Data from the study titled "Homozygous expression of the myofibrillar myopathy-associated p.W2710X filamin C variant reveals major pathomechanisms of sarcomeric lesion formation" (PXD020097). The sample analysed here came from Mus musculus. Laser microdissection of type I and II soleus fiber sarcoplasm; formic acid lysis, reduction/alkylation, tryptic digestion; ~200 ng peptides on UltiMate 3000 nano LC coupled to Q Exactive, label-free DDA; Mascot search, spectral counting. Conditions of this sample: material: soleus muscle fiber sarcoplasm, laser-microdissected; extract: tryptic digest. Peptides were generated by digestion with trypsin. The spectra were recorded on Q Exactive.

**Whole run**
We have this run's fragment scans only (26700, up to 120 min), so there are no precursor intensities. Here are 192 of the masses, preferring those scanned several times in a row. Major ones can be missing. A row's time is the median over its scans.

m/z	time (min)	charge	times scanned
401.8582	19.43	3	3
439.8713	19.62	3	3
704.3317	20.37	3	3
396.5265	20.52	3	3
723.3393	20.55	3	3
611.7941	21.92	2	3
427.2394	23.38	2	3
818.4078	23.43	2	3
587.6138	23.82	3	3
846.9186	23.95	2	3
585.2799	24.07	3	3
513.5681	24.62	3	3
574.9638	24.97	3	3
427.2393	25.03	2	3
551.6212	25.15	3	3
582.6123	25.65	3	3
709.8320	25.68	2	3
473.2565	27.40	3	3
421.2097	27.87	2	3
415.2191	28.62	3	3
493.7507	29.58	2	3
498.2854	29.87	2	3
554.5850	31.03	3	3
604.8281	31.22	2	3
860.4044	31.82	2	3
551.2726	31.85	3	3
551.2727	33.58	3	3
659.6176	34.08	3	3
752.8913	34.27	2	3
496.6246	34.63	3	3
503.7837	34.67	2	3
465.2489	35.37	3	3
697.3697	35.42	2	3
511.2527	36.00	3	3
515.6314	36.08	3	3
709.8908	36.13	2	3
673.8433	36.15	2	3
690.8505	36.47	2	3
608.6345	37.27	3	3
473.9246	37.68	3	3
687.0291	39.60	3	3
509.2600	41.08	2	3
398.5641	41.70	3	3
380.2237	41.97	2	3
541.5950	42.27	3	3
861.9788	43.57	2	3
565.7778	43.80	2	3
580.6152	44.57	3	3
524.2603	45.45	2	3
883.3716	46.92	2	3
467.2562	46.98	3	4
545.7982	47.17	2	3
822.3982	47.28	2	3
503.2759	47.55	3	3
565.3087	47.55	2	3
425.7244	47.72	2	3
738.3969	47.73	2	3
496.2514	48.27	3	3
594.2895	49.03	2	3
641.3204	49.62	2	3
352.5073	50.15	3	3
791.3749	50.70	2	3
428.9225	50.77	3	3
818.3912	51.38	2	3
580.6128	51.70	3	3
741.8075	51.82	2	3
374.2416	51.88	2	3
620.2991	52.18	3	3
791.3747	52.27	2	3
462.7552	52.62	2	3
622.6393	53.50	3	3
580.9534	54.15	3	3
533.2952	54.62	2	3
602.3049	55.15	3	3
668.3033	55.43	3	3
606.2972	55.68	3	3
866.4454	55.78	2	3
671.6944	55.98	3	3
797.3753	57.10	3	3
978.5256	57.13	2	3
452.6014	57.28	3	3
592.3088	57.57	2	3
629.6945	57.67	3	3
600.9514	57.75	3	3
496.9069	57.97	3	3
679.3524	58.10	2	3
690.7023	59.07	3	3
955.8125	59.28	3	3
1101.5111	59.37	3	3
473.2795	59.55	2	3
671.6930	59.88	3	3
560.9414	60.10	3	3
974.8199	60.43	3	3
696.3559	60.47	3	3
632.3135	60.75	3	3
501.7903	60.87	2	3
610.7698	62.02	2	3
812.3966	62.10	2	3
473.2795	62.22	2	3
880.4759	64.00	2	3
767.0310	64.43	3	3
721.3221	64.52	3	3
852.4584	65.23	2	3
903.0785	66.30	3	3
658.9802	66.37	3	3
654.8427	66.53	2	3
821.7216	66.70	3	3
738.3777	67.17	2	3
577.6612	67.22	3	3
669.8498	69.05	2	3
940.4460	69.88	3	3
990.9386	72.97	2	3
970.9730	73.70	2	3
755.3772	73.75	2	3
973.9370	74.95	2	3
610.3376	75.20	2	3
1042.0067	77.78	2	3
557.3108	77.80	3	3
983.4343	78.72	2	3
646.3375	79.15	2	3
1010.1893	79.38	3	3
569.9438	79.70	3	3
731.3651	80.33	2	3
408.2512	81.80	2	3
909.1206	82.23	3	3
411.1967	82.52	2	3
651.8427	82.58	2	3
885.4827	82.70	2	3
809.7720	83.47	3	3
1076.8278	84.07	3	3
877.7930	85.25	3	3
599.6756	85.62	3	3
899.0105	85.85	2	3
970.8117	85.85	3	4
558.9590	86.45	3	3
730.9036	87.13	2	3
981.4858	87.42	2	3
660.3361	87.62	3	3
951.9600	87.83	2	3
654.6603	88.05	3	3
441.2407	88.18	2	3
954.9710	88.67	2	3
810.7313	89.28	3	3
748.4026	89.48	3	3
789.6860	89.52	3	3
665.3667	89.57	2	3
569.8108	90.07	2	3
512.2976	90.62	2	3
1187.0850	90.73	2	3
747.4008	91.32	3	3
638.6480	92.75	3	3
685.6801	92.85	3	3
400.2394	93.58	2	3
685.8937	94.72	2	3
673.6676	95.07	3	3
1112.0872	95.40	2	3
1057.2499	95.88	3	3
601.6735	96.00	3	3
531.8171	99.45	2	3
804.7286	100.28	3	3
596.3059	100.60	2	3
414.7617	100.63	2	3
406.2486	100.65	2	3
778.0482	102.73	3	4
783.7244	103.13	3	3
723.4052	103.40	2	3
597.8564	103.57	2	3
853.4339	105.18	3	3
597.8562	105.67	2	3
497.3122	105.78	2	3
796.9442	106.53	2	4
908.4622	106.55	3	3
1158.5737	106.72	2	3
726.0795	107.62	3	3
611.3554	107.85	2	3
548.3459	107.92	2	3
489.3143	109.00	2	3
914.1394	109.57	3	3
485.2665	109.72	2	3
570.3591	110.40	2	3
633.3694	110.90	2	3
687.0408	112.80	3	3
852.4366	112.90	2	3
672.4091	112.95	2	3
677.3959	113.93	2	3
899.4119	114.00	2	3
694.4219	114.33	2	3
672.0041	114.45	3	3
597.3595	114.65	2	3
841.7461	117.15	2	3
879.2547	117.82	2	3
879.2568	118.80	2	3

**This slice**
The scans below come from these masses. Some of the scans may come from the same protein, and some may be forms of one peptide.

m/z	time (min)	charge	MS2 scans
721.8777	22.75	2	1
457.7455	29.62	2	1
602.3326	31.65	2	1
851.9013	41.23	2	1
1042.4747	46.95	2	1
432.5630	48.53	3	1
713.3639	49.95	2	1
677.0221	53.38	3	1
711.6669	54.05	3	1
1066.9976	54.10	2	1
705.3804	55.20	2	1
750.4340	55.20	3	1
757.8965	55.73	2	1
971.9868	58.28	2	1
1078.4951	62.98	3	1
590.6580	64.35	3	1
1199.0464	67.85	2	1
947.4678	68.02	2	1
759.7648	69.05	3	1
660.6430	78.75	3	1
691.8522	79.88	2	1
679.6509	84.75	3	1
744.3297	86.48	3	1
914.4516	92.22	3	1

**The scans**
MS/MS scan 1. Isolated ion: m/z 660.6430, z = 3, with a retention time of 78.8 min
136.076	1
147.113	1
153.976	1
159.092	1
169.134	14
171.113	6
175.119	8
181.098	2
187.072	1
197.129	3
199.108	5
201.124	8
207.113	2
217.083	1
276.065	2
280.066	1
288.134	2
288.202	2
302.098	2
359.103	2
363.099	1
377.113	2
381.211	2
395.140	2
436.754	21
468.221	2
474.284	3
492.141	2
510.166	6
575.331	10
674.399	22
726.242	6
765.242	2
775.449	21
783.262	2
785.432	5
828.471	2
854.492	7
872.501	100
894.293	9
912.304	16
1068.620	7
Best hit: FSC(cam)DTDGEPVPTVTWLR
Probability correct: 99%
Could also be: none
Fragment ions: 175.119 y1; 288.202 y2; 474.284 y3; 575.331 y4; 674.399 y5; 775.449 y6; 872.501 y7; 436.754 y7(2+); 1068.620 y9; 395.140 b3; 510.166 b4; 726.242 b6; 783.262 b7; 912.304 b8; 854.492 y7-18; 894.293 b8-18; 207.113 a2; 169.134 internal PV-28; 171.113 internal PT-28; 181.098 internal PT-18; 187.072 internal GE; 197.129 internal PV; 199.108 internal PT; 201.124 internal TV; 217.083 internal DT; 276.065 internal C(cam)D; 288.134 internal TW; 302.098 internal DGE; 359.103 internal C(cam)DT-18; 363.099 internal SC(cam)D; 377.113 internal C(cam)DT; 492.141 internal C(cam)DTD; 159.092 W immonium

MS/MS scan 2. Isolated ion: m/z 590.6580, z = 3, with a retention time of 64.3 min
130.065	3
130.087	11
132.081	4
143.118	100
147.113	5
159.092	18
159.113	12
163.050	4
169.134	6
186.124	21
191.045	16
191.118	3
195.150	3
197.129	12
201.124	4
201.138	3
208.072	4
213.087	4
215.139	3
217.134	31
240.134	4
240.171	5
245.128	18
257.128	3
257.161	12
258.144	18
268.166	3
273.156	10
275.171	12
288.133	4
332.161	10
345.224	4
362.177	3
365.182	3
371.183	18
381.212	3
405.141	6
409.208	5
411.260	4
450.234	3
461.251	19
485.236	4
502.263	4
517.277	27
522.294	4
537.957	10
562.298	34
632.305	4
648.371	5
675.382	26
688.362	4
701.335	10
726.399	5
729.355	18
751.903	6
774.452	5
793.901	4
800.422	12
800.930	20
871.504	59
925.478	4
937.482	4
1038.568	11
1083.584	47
Best hit: (cam)-IPFSGKPDPVITWQK
Probability correct: 75%
Could also be: none
Fragment ions: 147.113 y1; 275.171 y2; 461.251 y3; 562.298 y4; 675.382 y5; 774.452 y6; 871.504 y7; 1083.584 y9; 751.903 y13(2+); 268.166 b2; 502.263 b4; 450.234 b8(2+); 130.087 y1-17; 257.161 y2-18; 258.144 y2-17; 143.118 a1; 240.171 a2; 169.134 internal PV-28; 186.124 internal GK; 197.129 internal PV; 213.087 internal PD; 215.139 internal IT; 217.134 internal PF-28; 245.128 internal PF; 273.156 internal SGK; 288.133 internal TW; 332.161 internal PFS; 409.208 internal PDPV; 411.260 internal PVIT; 517.277 internal PFSGK; 522.294 internal PDPVI; 159.092 W immonium

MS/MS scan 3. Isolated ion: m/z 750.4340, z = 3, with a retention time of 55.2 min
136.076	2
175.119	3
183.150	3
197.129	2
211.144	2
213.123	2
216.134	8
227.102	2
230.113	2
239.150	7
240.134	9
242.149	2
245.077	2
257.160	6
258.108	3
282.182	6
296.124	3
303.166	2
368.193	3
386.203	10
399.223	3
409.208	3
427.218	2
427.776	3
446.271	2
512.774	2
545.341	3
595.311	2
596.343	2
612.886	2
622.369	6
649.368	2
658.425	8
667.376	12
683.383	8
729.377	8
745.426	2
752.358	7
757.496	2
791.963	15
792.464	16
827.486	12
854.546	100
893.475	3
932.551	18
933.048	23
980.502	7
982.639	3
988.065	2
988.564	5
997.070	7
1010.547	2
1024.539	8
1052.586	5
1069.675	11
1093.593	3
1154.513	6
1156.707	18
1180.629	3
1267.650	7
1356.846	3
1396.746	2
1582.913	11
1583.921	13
Best hit: KQEPIAPESISSKPVIVTGLR
Probability correct: 99%
Could also be: none
Fragment ions: 175.119 y1; 446.271 y4; 545.341 y5; 658.425 y6; 757.496 y7; 854.546 y8; 427.776 y8(2+); 982.639 y9; 1069.675 y10; 1156.707 y11; 1582.913 y15; 791.963 y15(2+); 827.486 y16(2+); 932.551 y18(2+); 997.070 y19(2+); 257.160 b2; 386.203 b3; 596.343 b5; 667.376 b6; 893.475 b8; 980.502 b9; 1093.593 b10; 1180.629 b11; 1267.650 b12; 988.065 y19-18(2+); 988.564 y19-17(2+); 1052.586 y20-17(2+); 239.150 b2-18; 240.134 b2-17; 368.193 b3-18; 649.368 b6-18; 183.150 internal PI-28; 197.129 internal PV; 211.144 internal PI; 216.134 internal SK; 227.102 internal EP; 230.113 internal QE-28; 258.108 internal QE; 282.182 internal PIA; 303.166 internal SSK; 427.218 internal PESI; 595.311 internal PIAPES; 792.464 y15(2+) M+1; 933.048 y18(2+) M+1; 1583.921 y15 M+1

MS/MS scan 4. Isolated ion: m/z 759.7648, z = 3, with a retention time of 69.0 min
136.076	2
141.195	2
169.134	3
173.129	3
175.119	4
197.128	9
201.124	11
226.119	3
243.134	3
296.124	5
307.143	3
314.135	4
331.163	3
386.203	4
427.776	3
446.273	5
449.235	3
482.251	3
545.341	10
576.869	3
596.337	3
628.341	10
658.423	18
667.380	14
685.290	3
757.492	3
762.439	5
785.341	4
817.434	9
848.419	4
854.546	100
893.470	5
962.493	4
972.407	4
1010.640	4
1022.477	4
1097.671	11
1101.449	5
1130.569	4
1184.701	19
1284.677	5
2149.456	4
Compared with scan 3, this peptide measures about 27.99 Da heavier. Recurring here: scan 3's b8, y1, y4, y5, y6, y7, y8 and y8(2+). Moved by the same mass: that scan's y9 to 1010.640, y10 to 1097.671, y11 to 1184.701.
Best hit: KQEPIAPESISSK(fo)PVIVTGLR
Probability correct: 90%
Could also be: none
Fragment ions: 175.119 y1; 446.273 y4; 545.341 y5; 658.423 y6; 757.492 y7; 854.546 y8; 427.776 y8(2+); 1010.640 y9; 1097.671 y10; 1184.701 y11; 386.203 b3; 596.337 b5; 667.380 b6; 893.470 b8; 962.493 b9-18; 169.134 internal PV-28; 173.129 internal SI-28; 197.128 internal PV; 201.124 internal SI; 296.124 internal PES-18; 314.135 internal PES; 331.163 internal SSK(fo)

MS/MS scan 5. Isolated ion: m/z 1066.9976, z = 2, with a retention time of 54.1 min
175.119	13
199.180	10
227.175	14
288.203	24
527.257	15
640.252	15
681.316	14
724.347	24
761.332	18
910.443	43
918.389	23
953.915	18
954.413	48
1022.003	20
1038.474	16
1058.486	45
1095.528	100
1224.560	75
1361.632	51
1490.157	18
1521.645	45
Best hit: LLANAEC(cam)HEGQSVC(cam)FEIR
Probability correct: 99%
Could also be: none
Fragment ions: 175.119 y1; 288.203 y2; 724.347 y5; 910.443 y7; 1095.528 y9; 1224.560 y10; 1361.632 y11; 681.316 y11(2+); 1521.645 y12; 761.332 y12(2+); 918.389 y15(2+); 953.915 y16(2+); 227.175 b2; 1038.474 b9; 199.180 a2; 1058.486 precursor-17(2+)

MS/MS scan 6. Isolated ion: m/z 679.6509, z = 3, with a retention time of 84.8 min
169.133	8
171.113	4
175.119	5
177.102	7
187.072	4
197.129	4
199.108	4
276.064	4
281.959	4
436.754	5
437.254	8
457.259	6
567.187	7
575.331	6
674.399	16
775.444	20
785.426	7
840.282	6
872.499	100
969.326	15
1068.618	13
Compared with scan 1, this peptide measures about 57.02 Da heavier. Shared peaks include scan 1's y1, y4, y5, y6, y7, y7(2+) and y9. Shifted by that mass: that scan's b4 to 567.187, b7 to 840.282, b8 to 969.326.
Best hit: (cam)-FSC(cam)DTDGEPVPTVTWLR
Probability correct: 70%
Could also be: none
Fragment ions: 175.119 y1; 575.331 y4; 674.399 y5; 775.444 y6; 872.499 y7; 436.754 y7(2+); 1068.618 y9; 567.187 b4; 840.282 b7; 969.326 b8; 457.259 y3-17; 177.102 a1; 169.133 internal PV-28; 171.113 internal PT-28; 187.072 internal GE; 197.129 internal PV; 199.108 internal PT; 276.064 internal C(cam)D

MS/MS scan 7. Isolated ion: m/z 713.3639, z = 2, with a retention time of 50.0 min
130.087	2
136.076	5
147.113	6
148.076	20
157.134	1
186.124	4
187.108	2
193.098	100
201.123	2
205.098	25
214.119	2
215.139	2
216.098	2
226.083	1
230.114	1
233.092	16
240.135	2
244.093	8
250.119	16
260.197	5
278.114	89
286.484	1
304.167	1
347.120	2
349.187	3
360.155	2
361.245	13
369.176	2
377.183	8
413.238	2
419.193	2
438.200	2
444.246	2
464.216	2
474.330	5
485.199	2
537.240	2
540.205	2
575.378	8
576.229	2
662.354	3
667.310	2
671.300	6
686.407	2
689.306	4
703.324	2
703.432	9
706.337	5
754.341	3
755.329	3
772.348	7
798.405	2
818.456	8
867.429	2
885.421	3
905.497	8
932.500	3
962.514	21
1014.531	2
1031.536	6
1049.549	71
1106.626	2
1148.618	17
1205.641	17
Best hit: (cam)-YGVSGSDQTLTIK
Probability correct: 85%
Could also be: none
Fragment ions: 147.113 y1; 260.197 y2; 361.245 y3; 474.330 y4; 575.378 y5; 703.432 y6; 818.456 y7; 905.497 y8; 962.514 y9; 1049.549 y10; 1148.618 y11; 1205.641 y12; 278.114 b2; 377.183 b3; 464.216 b4; 130.087 y1-17; 686.407 y6-17; 444.246 y8-18(2+); 1031.536 y10-18; 193.098 a1; 250.119 a2; 349.187 a3; 187.108 internal VS; 215.139 internal TL; 216.098 internal DQ-28; 230.114 internal QT; 244.093 internal DQ; 347.120 internal SGSD; 136.076 Y immonium

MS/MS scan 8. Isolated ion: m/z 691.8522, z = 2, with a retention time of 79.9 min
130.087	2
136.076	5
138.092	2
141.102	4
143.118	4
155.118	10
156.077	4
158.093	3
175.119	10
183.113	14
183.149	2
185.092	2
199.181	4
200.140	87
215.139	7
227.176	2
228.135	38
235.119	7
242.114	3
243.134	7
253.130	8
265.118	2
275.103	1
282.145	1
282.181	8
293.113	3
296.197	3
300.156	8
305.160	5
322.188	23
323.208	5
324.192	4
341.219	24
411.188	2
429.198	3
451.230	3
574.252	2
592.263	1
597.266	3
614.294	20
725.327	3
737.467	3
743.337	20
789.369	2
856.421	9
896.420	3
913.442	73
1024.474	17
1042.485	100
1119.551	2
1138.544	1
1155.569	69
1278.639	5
Best hit: NLIEGLEYEFR
Probability correct: 99%
Could also be: none
Fragment ions: 175.119 y1; 322.188 y2; 451.230 y3; 614.294 y4; 743.337 y5; 856.421 y6; 913.442 y7; 1042.485 y8; 1155.569 y9; 228.135 b2; 341.219 b3; 158.093 y1-17; 305.160 y2-17; 597.266 y4-17; 725.327 y5-18; 896.420 y7-17; 1024.474 y8-18; 1138.544 y9-17; 323.208 b3-18; 324.192 b3-17; 200.140 a2; 199.181 internal LI-28; 215.139 internal IE-28; 227.176 internal LI; 243.134 internal IE; 265.118 internal EY-28; 275.103 internal EY-18; 282.145 internal IEG-18; 293.113 internal EY; 300.156 internal IEG; 429.198 internal EGLE; 136.076 Y immonium

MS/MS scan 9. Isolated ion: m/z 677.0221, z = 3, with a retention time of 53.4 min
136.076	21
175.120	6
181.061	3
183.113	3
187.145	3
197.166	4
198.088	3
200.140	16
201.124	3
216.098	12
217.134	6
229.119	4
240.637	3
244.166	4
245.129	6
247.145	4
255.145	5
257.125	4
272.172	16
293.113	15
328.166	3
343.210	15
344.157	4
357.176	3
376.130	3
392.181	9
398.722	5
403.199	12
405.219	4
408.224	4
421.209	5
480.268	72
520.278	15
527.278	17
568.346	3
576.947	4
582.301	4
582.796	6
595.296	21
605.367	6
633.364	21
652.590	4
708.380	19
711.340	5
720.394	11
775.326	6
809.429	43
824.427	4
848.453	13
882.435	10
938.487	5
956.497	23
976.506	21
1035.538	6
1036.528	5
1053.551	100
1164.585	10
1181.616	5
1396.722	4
Best hit: KYEVLSQQPFTLDHAPR
Probability correct: 99%
Could also be: none
Fragment ions: 175.120 y1; 272.172 y2; 343.210 y3; 480.268 y4; 240.637 y4(2+); 595.296 y5; 708.380 y6; 809.429 y7; 405.219 y7(2+); 956.497 y8; 1053.551 y9; 527.278 y9(2+); 1181.616 y10; 421.209 b3; 520.278 b4; 633.364 b5; 720.394 b6; 848.453 b7; 976.506 b8; 255.145 y2-17; 938.487 y8-18; 1035.538 y9-18; 1036.528 y9-17; 1164.585 y10-17; 582.301 y10-18(2+); 582.796 y10-17(2+); 403.199 b3-18; 605.367 a5; 183.113 internal LS-18; 198.088 internal SQ-18; 201.124 internal LS; 216.098 internal SQ; 217.134 internal PF-28; 229.119 internal EV; 245.129 internal PF; 257.125 internal QQ; 293.113 internal YE; 344.157 internal SQQ; 392.181 internal YEV; 136.076 Y immonium

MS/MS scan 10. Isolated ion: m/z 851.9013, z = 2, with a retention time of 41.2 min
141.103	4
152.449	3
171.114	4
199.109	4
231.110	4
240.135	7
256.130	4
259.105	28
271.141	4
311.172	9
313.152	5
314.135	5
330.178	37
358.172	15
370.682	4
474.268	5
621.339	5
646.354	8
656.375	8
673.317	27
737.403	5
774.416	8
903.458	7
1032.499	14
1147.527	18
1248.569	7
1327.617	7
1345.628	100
Best hit: (pyro)-QFVPM(ox)SDM(ox)KWYKK
Probability correct: 50%
Could also be: none
Fragment ions: 1248.569 y9; 1345.628 y10; 673.317 y10(2+); 259.105 b2; 358.172 b3; 1327.617 y10-18; 231.110 a2; 330.178 a3

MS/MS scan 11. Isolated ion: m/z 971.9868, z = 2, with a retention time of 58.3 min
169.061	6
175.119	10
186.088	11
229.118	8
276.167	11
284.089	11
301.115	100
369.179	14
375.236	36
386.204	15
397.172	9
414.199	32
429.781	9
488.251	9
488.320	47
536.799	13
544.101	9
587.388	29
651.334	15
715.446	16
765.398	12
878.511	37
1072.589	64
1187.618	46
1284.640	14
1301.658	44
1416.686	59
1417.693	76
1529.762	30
Best hit: GQDLIDNN(deam)GHYQVIVTR
Probability correct: 99%
Could also be: none
Fragment ions: 175.119 y1; 276.167 y2; 375.236 y3; 488.320 y4; 587.388 y5; 715.446 y6; 878.511 y7; 1072.589 y9; 536.799 y9(2+); 1187.618 y10; 1301.658 y11; 651.334 y11(2+); 1416.686 y12; 1529.762 y13; 186.088 b2; 301.115 b3; 414.199 b4; 1284.640 y11-17; 169.061 b2-17; 284.089 b3-17; 397.172 b4-17; 386.204 a4; 229.118 internal DL; 1417.693 y12 M+1

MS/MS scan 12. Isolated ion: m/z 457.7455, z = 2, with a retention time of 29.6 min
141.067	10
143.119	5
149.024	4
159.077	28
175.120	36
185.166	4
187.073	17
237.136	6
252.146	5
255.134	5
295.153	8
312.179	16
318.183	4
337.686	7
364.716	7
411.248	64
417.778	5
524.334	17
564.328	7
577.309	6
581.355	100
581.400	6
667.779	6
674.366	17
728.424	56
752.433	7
Best hit: GEFGIVHR
Probability correct: 99%
Could also be: none
Fragment ions: 175.120 y1; 312.179 y2; 411.248 y3; 524.334 y4; 581.355 y5; 728.424 y6; 364.716 y6(2+); 187.073 b2; 295.153 y2-17; 564.328 y5-17; 159.077 a2; 237.136 internal VH; 318.183 internal FGI

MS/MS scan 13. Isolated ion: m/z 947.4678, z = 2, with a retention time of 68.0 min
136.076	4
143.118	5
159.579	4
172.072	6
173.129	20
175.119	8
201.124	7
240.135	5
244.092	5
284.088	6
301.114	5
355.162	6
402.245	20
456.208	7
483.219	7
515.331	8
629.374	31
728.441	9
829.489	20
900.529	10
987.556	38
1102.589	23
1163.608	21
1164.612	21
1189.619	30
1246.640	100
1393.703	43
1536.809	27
Best hit: SLGNEFGSDSATVNINIR
Probability correct: 99%
Could also be: none
Fragment ions: 175.119 y1; 402.245 y3; 515.331 y4; 629.374 y5; 728.441 y6; 829.489 y7; 900.529 y8; 987.556 y9; 1102.589 y10; 1189.619 y11; 1246.640 y12; 1393.703 y13; 201.124 b2; 240.135 b3-18; 355.162 b4-17; 483.219 b5-18; 173.129 a2; 172.072 internal GN; 244.092 internal NE; 301.114 internal GNE

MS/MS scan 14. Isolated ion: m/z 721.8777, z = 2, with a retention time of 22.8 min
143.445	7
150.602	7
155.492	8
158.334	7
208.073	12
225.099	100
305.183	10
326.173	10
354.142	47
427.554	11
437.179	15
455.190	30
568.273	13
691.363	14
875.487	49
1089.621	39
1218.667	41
Best hit: SHETLAIKEEASK
Probability correct: 99%
Could also be: none
Fragment ions: 305.183 y3; 691.363 y6; 875.487 y8; 1089.621 y10; 1218.667 y11; 225.099 b2; 354.142 b3; 455.190 b4; 568.273 b5; 437.179 b4-18

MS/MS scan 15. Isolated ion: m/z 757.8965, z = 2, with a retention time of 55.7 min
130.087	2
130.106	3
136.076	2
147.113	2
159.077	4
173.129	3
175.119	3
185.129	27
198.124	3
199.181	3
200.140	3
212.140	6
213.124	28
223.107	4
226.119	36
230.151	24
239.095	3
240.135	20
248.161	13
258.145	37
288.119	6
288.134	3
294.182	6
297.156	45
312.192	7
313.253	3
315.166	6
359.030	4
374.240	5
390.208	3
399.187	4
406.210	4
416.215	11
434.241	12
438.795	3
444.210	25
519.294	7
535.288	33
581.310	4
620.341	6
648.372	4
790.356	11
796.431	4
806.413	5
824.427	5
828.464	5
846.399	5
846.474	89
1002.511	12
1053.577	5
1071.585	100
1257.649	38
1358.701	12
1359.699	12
Best hit: (cam)-VTGEPQPTITWTK
Probability correct: 85%
Could also be: none
Fragment ions: 147.113 y1; 248.161 y2; 434.241 y3; 535.288 y4; 648.372 y5; 846.474 y7; 1071.585 y9; 1257.649 y11; 1358.701 y12; 258.145 b2; 315.166 b3; 444.210 b4; 130.087 y1-17; 828.464 y7-18; 1053.577 y9-18; 240.135 b2-18; 297.156 b3-18; 230.151 a2; 416.215 a4; 159.077 internal TG; 198.124 internal PQ-28; 226.119 internal PQ; 288.119 internal TGE; 288.134 internal TW; 294.182 internal PTI-18; 312.192 internal PTI; 1359.699 y12 M+1

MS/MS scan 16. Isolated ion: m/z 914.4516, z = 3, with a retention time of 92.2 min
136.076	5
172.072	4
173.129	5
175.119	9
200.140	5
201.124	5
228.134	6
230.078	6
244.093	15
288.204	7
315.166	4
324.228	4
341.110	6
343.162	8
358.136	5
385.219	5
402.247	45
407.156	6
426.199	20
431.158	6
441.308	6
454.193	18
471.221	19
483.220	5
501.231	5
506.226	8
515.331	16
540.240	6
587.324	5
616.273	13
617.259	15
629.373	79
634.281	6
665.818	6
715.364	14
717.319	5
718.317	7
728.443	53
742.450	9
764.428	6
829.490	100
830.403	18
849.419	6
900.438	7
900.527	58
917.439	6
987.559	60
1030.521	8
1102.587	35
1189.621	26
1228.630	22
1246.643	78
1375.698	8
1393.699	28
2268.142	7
Against scan 13, the neutral mass is about 847.41 Da heavier. Shared peaks include scan 13's y6, y7, y8, y9, y10, y11, y12 and y13.
Best hit: QDGGLYTLSLGNEFGSDSATVNINIR
Probability correct: 99%
Could also be: none
Fragment ions: 175.119 y1; 288.204 y2; 402.247 y3; 515.331 y4; 629.373 y5; 728.443 y6; 829.490 y7; 900.527 y8; 987.559 y9; 1102.587 y10; 1189.621 y11; 1246.643 y12; 1393.699 y13; 244.093 b2; 358.136 b4; 471.221 b5; 634.281 b6; 385.219 y3-17; 1228.630 y12-18; 1375.698 y13-18; 341.110 b4-17; 454.193 b5-17; 616.273 b6-18; 617.259 b6-17; 717.319 b7-18; 830.403 b8-18; 917.439 b9-18; 1030.521 b10-18; 172.072 internal GN; 173.129 internal LS-28; 200.140 internal NI-28; 201.124 internal LS; 228.134 internal NI; 230.078 internal DGG; 315.166 internal TVN; 343.162 internal DGGL; 407.156 internal FGSD; 136.076 Y immonium

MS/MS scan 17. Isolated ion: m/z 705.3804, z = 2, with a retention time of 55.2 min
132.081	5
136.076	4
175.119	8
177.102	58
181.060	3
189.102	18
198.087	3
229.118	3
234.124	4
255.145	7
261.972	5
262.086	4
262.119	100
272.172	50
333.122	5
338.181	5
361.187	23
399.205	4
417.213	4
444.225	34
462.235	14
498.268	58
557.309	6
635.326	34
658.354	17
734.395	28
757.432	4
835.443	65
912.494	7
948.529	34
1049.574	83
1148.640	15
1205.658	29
Best hit: (cam)-FGVTITVHPEPR
Probability correct: 90%
Could also be: none
Fragment ions: 175.119 y1; 272.172 y2; 498.268 y4; 635.326 y5; 734.395 y6; 835.443 y7; 948.529 y8; 1049.574 y9; 1148.640 y10; 1205.658 y11; 262.119 b2; 361.187 b3; 462.235 b4; 912.494 b8; 255.145 y2-17; 444.225 b4-18; 557.309 b5-18; 658.354 b6-18; 757.432 b7-18; 177.102 a1; 234.124 a2; 338.181 internal TVH

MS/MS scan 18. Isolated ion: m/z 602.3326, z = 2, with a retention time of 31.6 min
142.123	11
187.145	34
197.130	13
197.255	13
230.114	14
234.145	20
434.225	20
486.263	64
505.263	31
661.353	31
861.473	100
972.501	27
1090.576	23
Best hit: ITQSLK(fo)AEASK
Probability correct: 90%
Could also be: none
Fragment ions: 234.145 y2; 434.225 y4; 505.263 y5; 661.353 y6; 861.473 y8; 1090.576 y10; 972.501 y9-17; 486.263 y9-18(2+); 197.130 b2-18; 187.145 a2; 230.114 internal TQ

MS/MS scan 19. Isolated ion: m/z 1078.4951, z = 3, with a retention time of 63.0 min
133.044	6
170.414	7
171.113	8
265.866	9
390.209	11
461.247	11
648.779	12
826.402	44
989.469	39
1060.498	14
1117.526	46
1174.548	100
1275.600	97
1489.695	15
Best hit: AVC(cam)TNYKGEASDYATLDVTGGAYTTYASQR
Probability correct: 90%
Could also be: none
Fragment ions: 390.209 y3; 461.247 y4; 826.402 y7; 989.469 y8; 1060.498 y9; 1117.526 y10; 1174.548 y11; 1275.600 y12; 1489.695 y14; 171.113 b2; 648.779 b12(2+); 133.044 C(cam) immonium

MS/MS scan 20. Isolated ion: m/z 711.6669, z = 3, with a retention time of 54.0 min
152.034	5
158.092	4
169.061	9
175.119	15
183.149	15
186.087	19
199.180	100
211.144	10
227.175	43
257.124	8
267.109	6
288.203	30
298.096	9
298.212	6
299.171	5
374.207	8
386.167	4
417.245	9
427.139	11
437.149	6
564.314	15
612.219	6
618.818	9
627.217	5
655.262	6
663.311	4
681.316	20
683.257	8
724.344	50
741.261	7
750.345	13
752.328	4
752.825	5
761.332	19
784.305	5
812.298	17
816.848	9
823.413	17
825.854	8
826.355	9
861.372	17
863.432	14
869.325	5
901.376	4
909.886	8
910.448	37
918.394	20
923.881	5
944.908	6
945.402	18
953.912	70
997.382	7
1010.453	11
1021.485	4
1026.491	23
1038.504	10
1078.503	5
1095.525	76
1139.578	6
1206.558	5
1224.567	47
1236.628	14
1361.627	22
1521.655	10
Same neutral mass as scan 5, at another charge and at about the same time. Recurring here: scan 5's y9, y10, y11, y11(2+), y12, y12(2+), y15(2+) and y16(2+).
Best hit: LLANAEC(cam)HEGQSVC(cam)FEIR
Probability correct: 99%
Could also be: none
Fragment ions: 175.119 y1; 288.203 y2; 417.245 y3; 564.314 y4; 724.344 y5; 823.413 y6; 910.448 y7; 1038.504 y8; 1095.525 y9; 1224.567 y10; 1361.627 y11; 681.316 y11(2+); 1521.655 y12; 761.332 y12(2+); 825.854 y13(2+); 861.372 y14(2+); 918.394 y15(2+); 953.912 y16(2+); 1010.453 y17(2+); 227.175 b2; 298.212 b3; 158.092 y1-17; 1021.485 y8-17; 1078.503 y9-17; 1206.558 y10-18; 752.328 y12-18(2+); 752.825 y12-17(2+); 816.848 y13-18(2+); 909.886 y15-17(2+); 944.908 y16-18(2+); 945.402 y16-17(2+); 199.180 a2; 186.087 internal AN; 257.124 internal ANA; 267.109 internal HE; 298.096 internal C(cam)H; 299.171 internal LAN; 386.167 internal ANAE; 427.139 internal EC(cam)H; 437.149 internal C(cam)FE; 826.355 y13(2+) M+1

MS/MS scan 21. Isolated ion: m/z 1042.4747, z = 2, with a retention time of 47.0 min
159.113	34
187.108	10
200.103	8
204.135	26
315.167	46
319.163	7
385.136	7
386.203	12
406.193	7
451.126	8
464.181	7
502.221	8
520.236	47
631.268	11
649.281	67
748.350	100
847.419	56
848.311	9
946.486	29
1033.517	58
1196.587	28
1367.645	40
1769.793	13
Best hit: SVQASDEGNYSVVVENSDGK
Probability correct: 99%
Could also be: none
Fragment ions: 204.135 y2; 319.163 y3; 406.193 y4; 520.236 y5; 649.281 y6; 748.350 y7; 847.419 y8; 946.486 y9; 1033.517 y10; 1196.587 y11; 1367.645 y13; 1769.793 y17; 187.108 b2; 315.167 b3; 386.203 b4; 502.221 y5-18; 631.268 y6-18; 159.113 a2; 200.103 internal QA; 464.181 internal EGNY

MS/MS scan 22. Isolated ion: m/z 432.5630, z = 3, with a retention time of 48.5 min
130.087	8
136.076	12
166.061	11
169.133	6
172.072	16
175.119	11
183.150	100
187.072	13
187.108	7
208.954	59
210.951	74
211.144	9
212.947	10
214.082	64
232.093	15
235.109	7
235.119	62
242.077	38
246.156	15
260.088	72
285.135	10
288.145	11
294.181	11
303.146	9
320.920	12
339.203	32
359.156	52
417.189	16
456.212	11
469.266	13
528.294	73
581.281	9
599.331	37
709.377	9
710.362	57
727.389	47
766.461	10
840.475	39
Best hit: (cam)-SDVPIQAPHFK
Probability correct: 75%
Could also be: none
Fragment ions: 294.181 y2; 528.294 y4; 599.331 y5; 727.389 y6; 840.475 y7; 469.266 y8(2+); 260.088 b2; 359.156 b3; 456.212 b4; 130.087 y1-17; 710.362 y6-17; 242.077 b2-18; 232.093 a2; 183.150 internal PI-28; 211.144 internal PI; 235.119 internal PH; 285.135 internal HF; 339.203 internal PIQ

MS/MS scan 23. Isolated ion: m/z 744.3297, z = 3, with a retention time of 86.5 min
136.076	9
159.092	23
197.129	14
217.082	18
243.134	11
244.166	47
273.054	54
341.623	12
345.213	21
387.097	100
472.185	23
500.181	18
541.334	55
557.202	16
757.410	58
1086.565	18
Best hit: C(pyrocam)ENLGGESEWSEISEPVTPK
Probability correct: 40%
Could also be: none
Fragment ions: 244.166 y2; 345.213 y3; 541.334 y5; 757.410 y7; 1086.565 y10; 273.054 b2; 387.097 b3; 500.181 b4; 557.202 b5; 472.185 a4; 197.129 internal PV; 217.082 internal ES; 243.134 internal EI; 159.092 W immonium

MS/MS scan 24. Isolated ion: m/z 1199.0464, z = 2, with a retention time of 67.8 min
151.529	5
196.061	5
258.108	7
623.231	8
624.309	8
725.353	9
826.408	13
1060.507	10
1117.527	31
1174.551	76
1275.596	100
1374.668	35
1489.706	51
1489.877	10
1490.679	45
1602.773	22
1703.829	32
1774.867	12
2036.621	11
Relative to scan 19, the neutral mass is about 836.39 Da lighter. Recurring here: that scan's y7, y9, y10, y11, y12 and y14.
Best hit: GEASDYATLDVTGGAYTTYASQR
Probability correct: 99%
Could also be: none
Fragment ions: 624.309 y5; 725.353 y6; 826.408 y7; 1060.507 y9; 1117.527 y10; 1174.551 y11; 1275.596 y12; 1374.668 y13; 1489.706 y14; 1602.773 y15; 1703.829 y16; 1774.867 y17; 258.108 b3; 623.231 b6

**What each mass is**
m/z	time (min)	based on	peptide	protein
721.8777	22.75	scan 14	SHETLAIKEEASK	Ttn
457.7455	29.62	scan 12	GEFGIVHR	Ttn
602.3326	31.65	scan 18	ITQSLK(fo)AEASK	Ttn
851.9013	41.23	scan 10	(pyro)-QFVPM(ox)SDM(ox)KWYKK (uncertain)	Ttn, if the peptide is right
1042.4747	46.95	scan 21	SVQASDEGNYSVVVENSDGK	Ttn
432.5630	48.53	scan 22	(cam)-SDVPIQAPHFK (uncertain)	Ttn, if the peptide is right
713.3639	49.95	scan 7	(cam)-YGVSGSDQTLTIK	Ttn
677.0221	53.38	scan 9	KYEVLSQQPFTLDHAPR	Ttn
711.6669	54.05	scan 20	LLANAEC(cam)HEGQSVC(cam)FEIR	Ttn
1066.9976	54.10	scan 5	LLANAEC(cam)HEGQSVC(cam)FEIR	Ttn
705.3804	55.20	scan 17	(cam)-FGVTITVHPEPR	Ttn
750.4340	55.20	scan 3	KQEPIAPESISSKPVIVTGLR	Ttn
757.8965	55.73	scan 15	(cam)-VTGEPQPTITWTK	Ttn
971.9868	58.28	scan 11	GQDLIDNN(deam)GHYQVIVTR	Ttn
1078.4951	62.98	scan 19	AVC(cam)TNYKGEASDYATLDVTGGAYTTYASQR	Ttn
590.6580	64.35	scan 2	(cam)-IPFSGKPDPVITWQK (uncertain)	Ttn, if the peptide is right
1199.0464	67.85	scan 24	GEASDYATLDVTGGAYTTYASQR	Ttn
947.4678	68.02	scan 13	SLGNEFGSDSATVNINIR	Ttn
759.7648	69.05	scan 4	KQEPIAPESISSK(fo)PVIVTGLR	Ttn
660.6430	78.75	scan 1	FSC(cam)DTDGEPVPTVTWLR	Ttn
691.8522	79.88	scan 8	NLIEGLEYEFR	Ttn
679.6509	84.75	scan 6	(cam)-FSC(cam)DTDGEPVPTVTWLR (uncertain)	Ttn, if the peptide is right
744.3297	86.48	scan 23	C(pyrocam)ENLGGESEWSEISEPVTPK (only a guess)	Ttn, if the peptide is right
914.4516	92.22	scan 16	QDGGLYTLSLGNEFGSDSATVNINIR	Ttn

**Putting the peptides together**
- Scans 1, 3, 4, 5, 7, 8, 9, 11, 12, 13, 14, 15, 16, 17, 18, 19, 20, 21 and 24: 17 peptides of Titin (Ttn, A2ASS6). These scans cover residues 32677-32687, 32853-32869, 33049-33056, 33497-33508, 33588-33605, 34148-34164, 34235-34264, 34369-34385, 34411-34430, 34509-34519, 34628-34648, 34664-34676, 34778-34790, 34874-34886 and 35186-35211 of its 35213 residues. Scans 2, 6, 10, 22 and 23 may belong here too.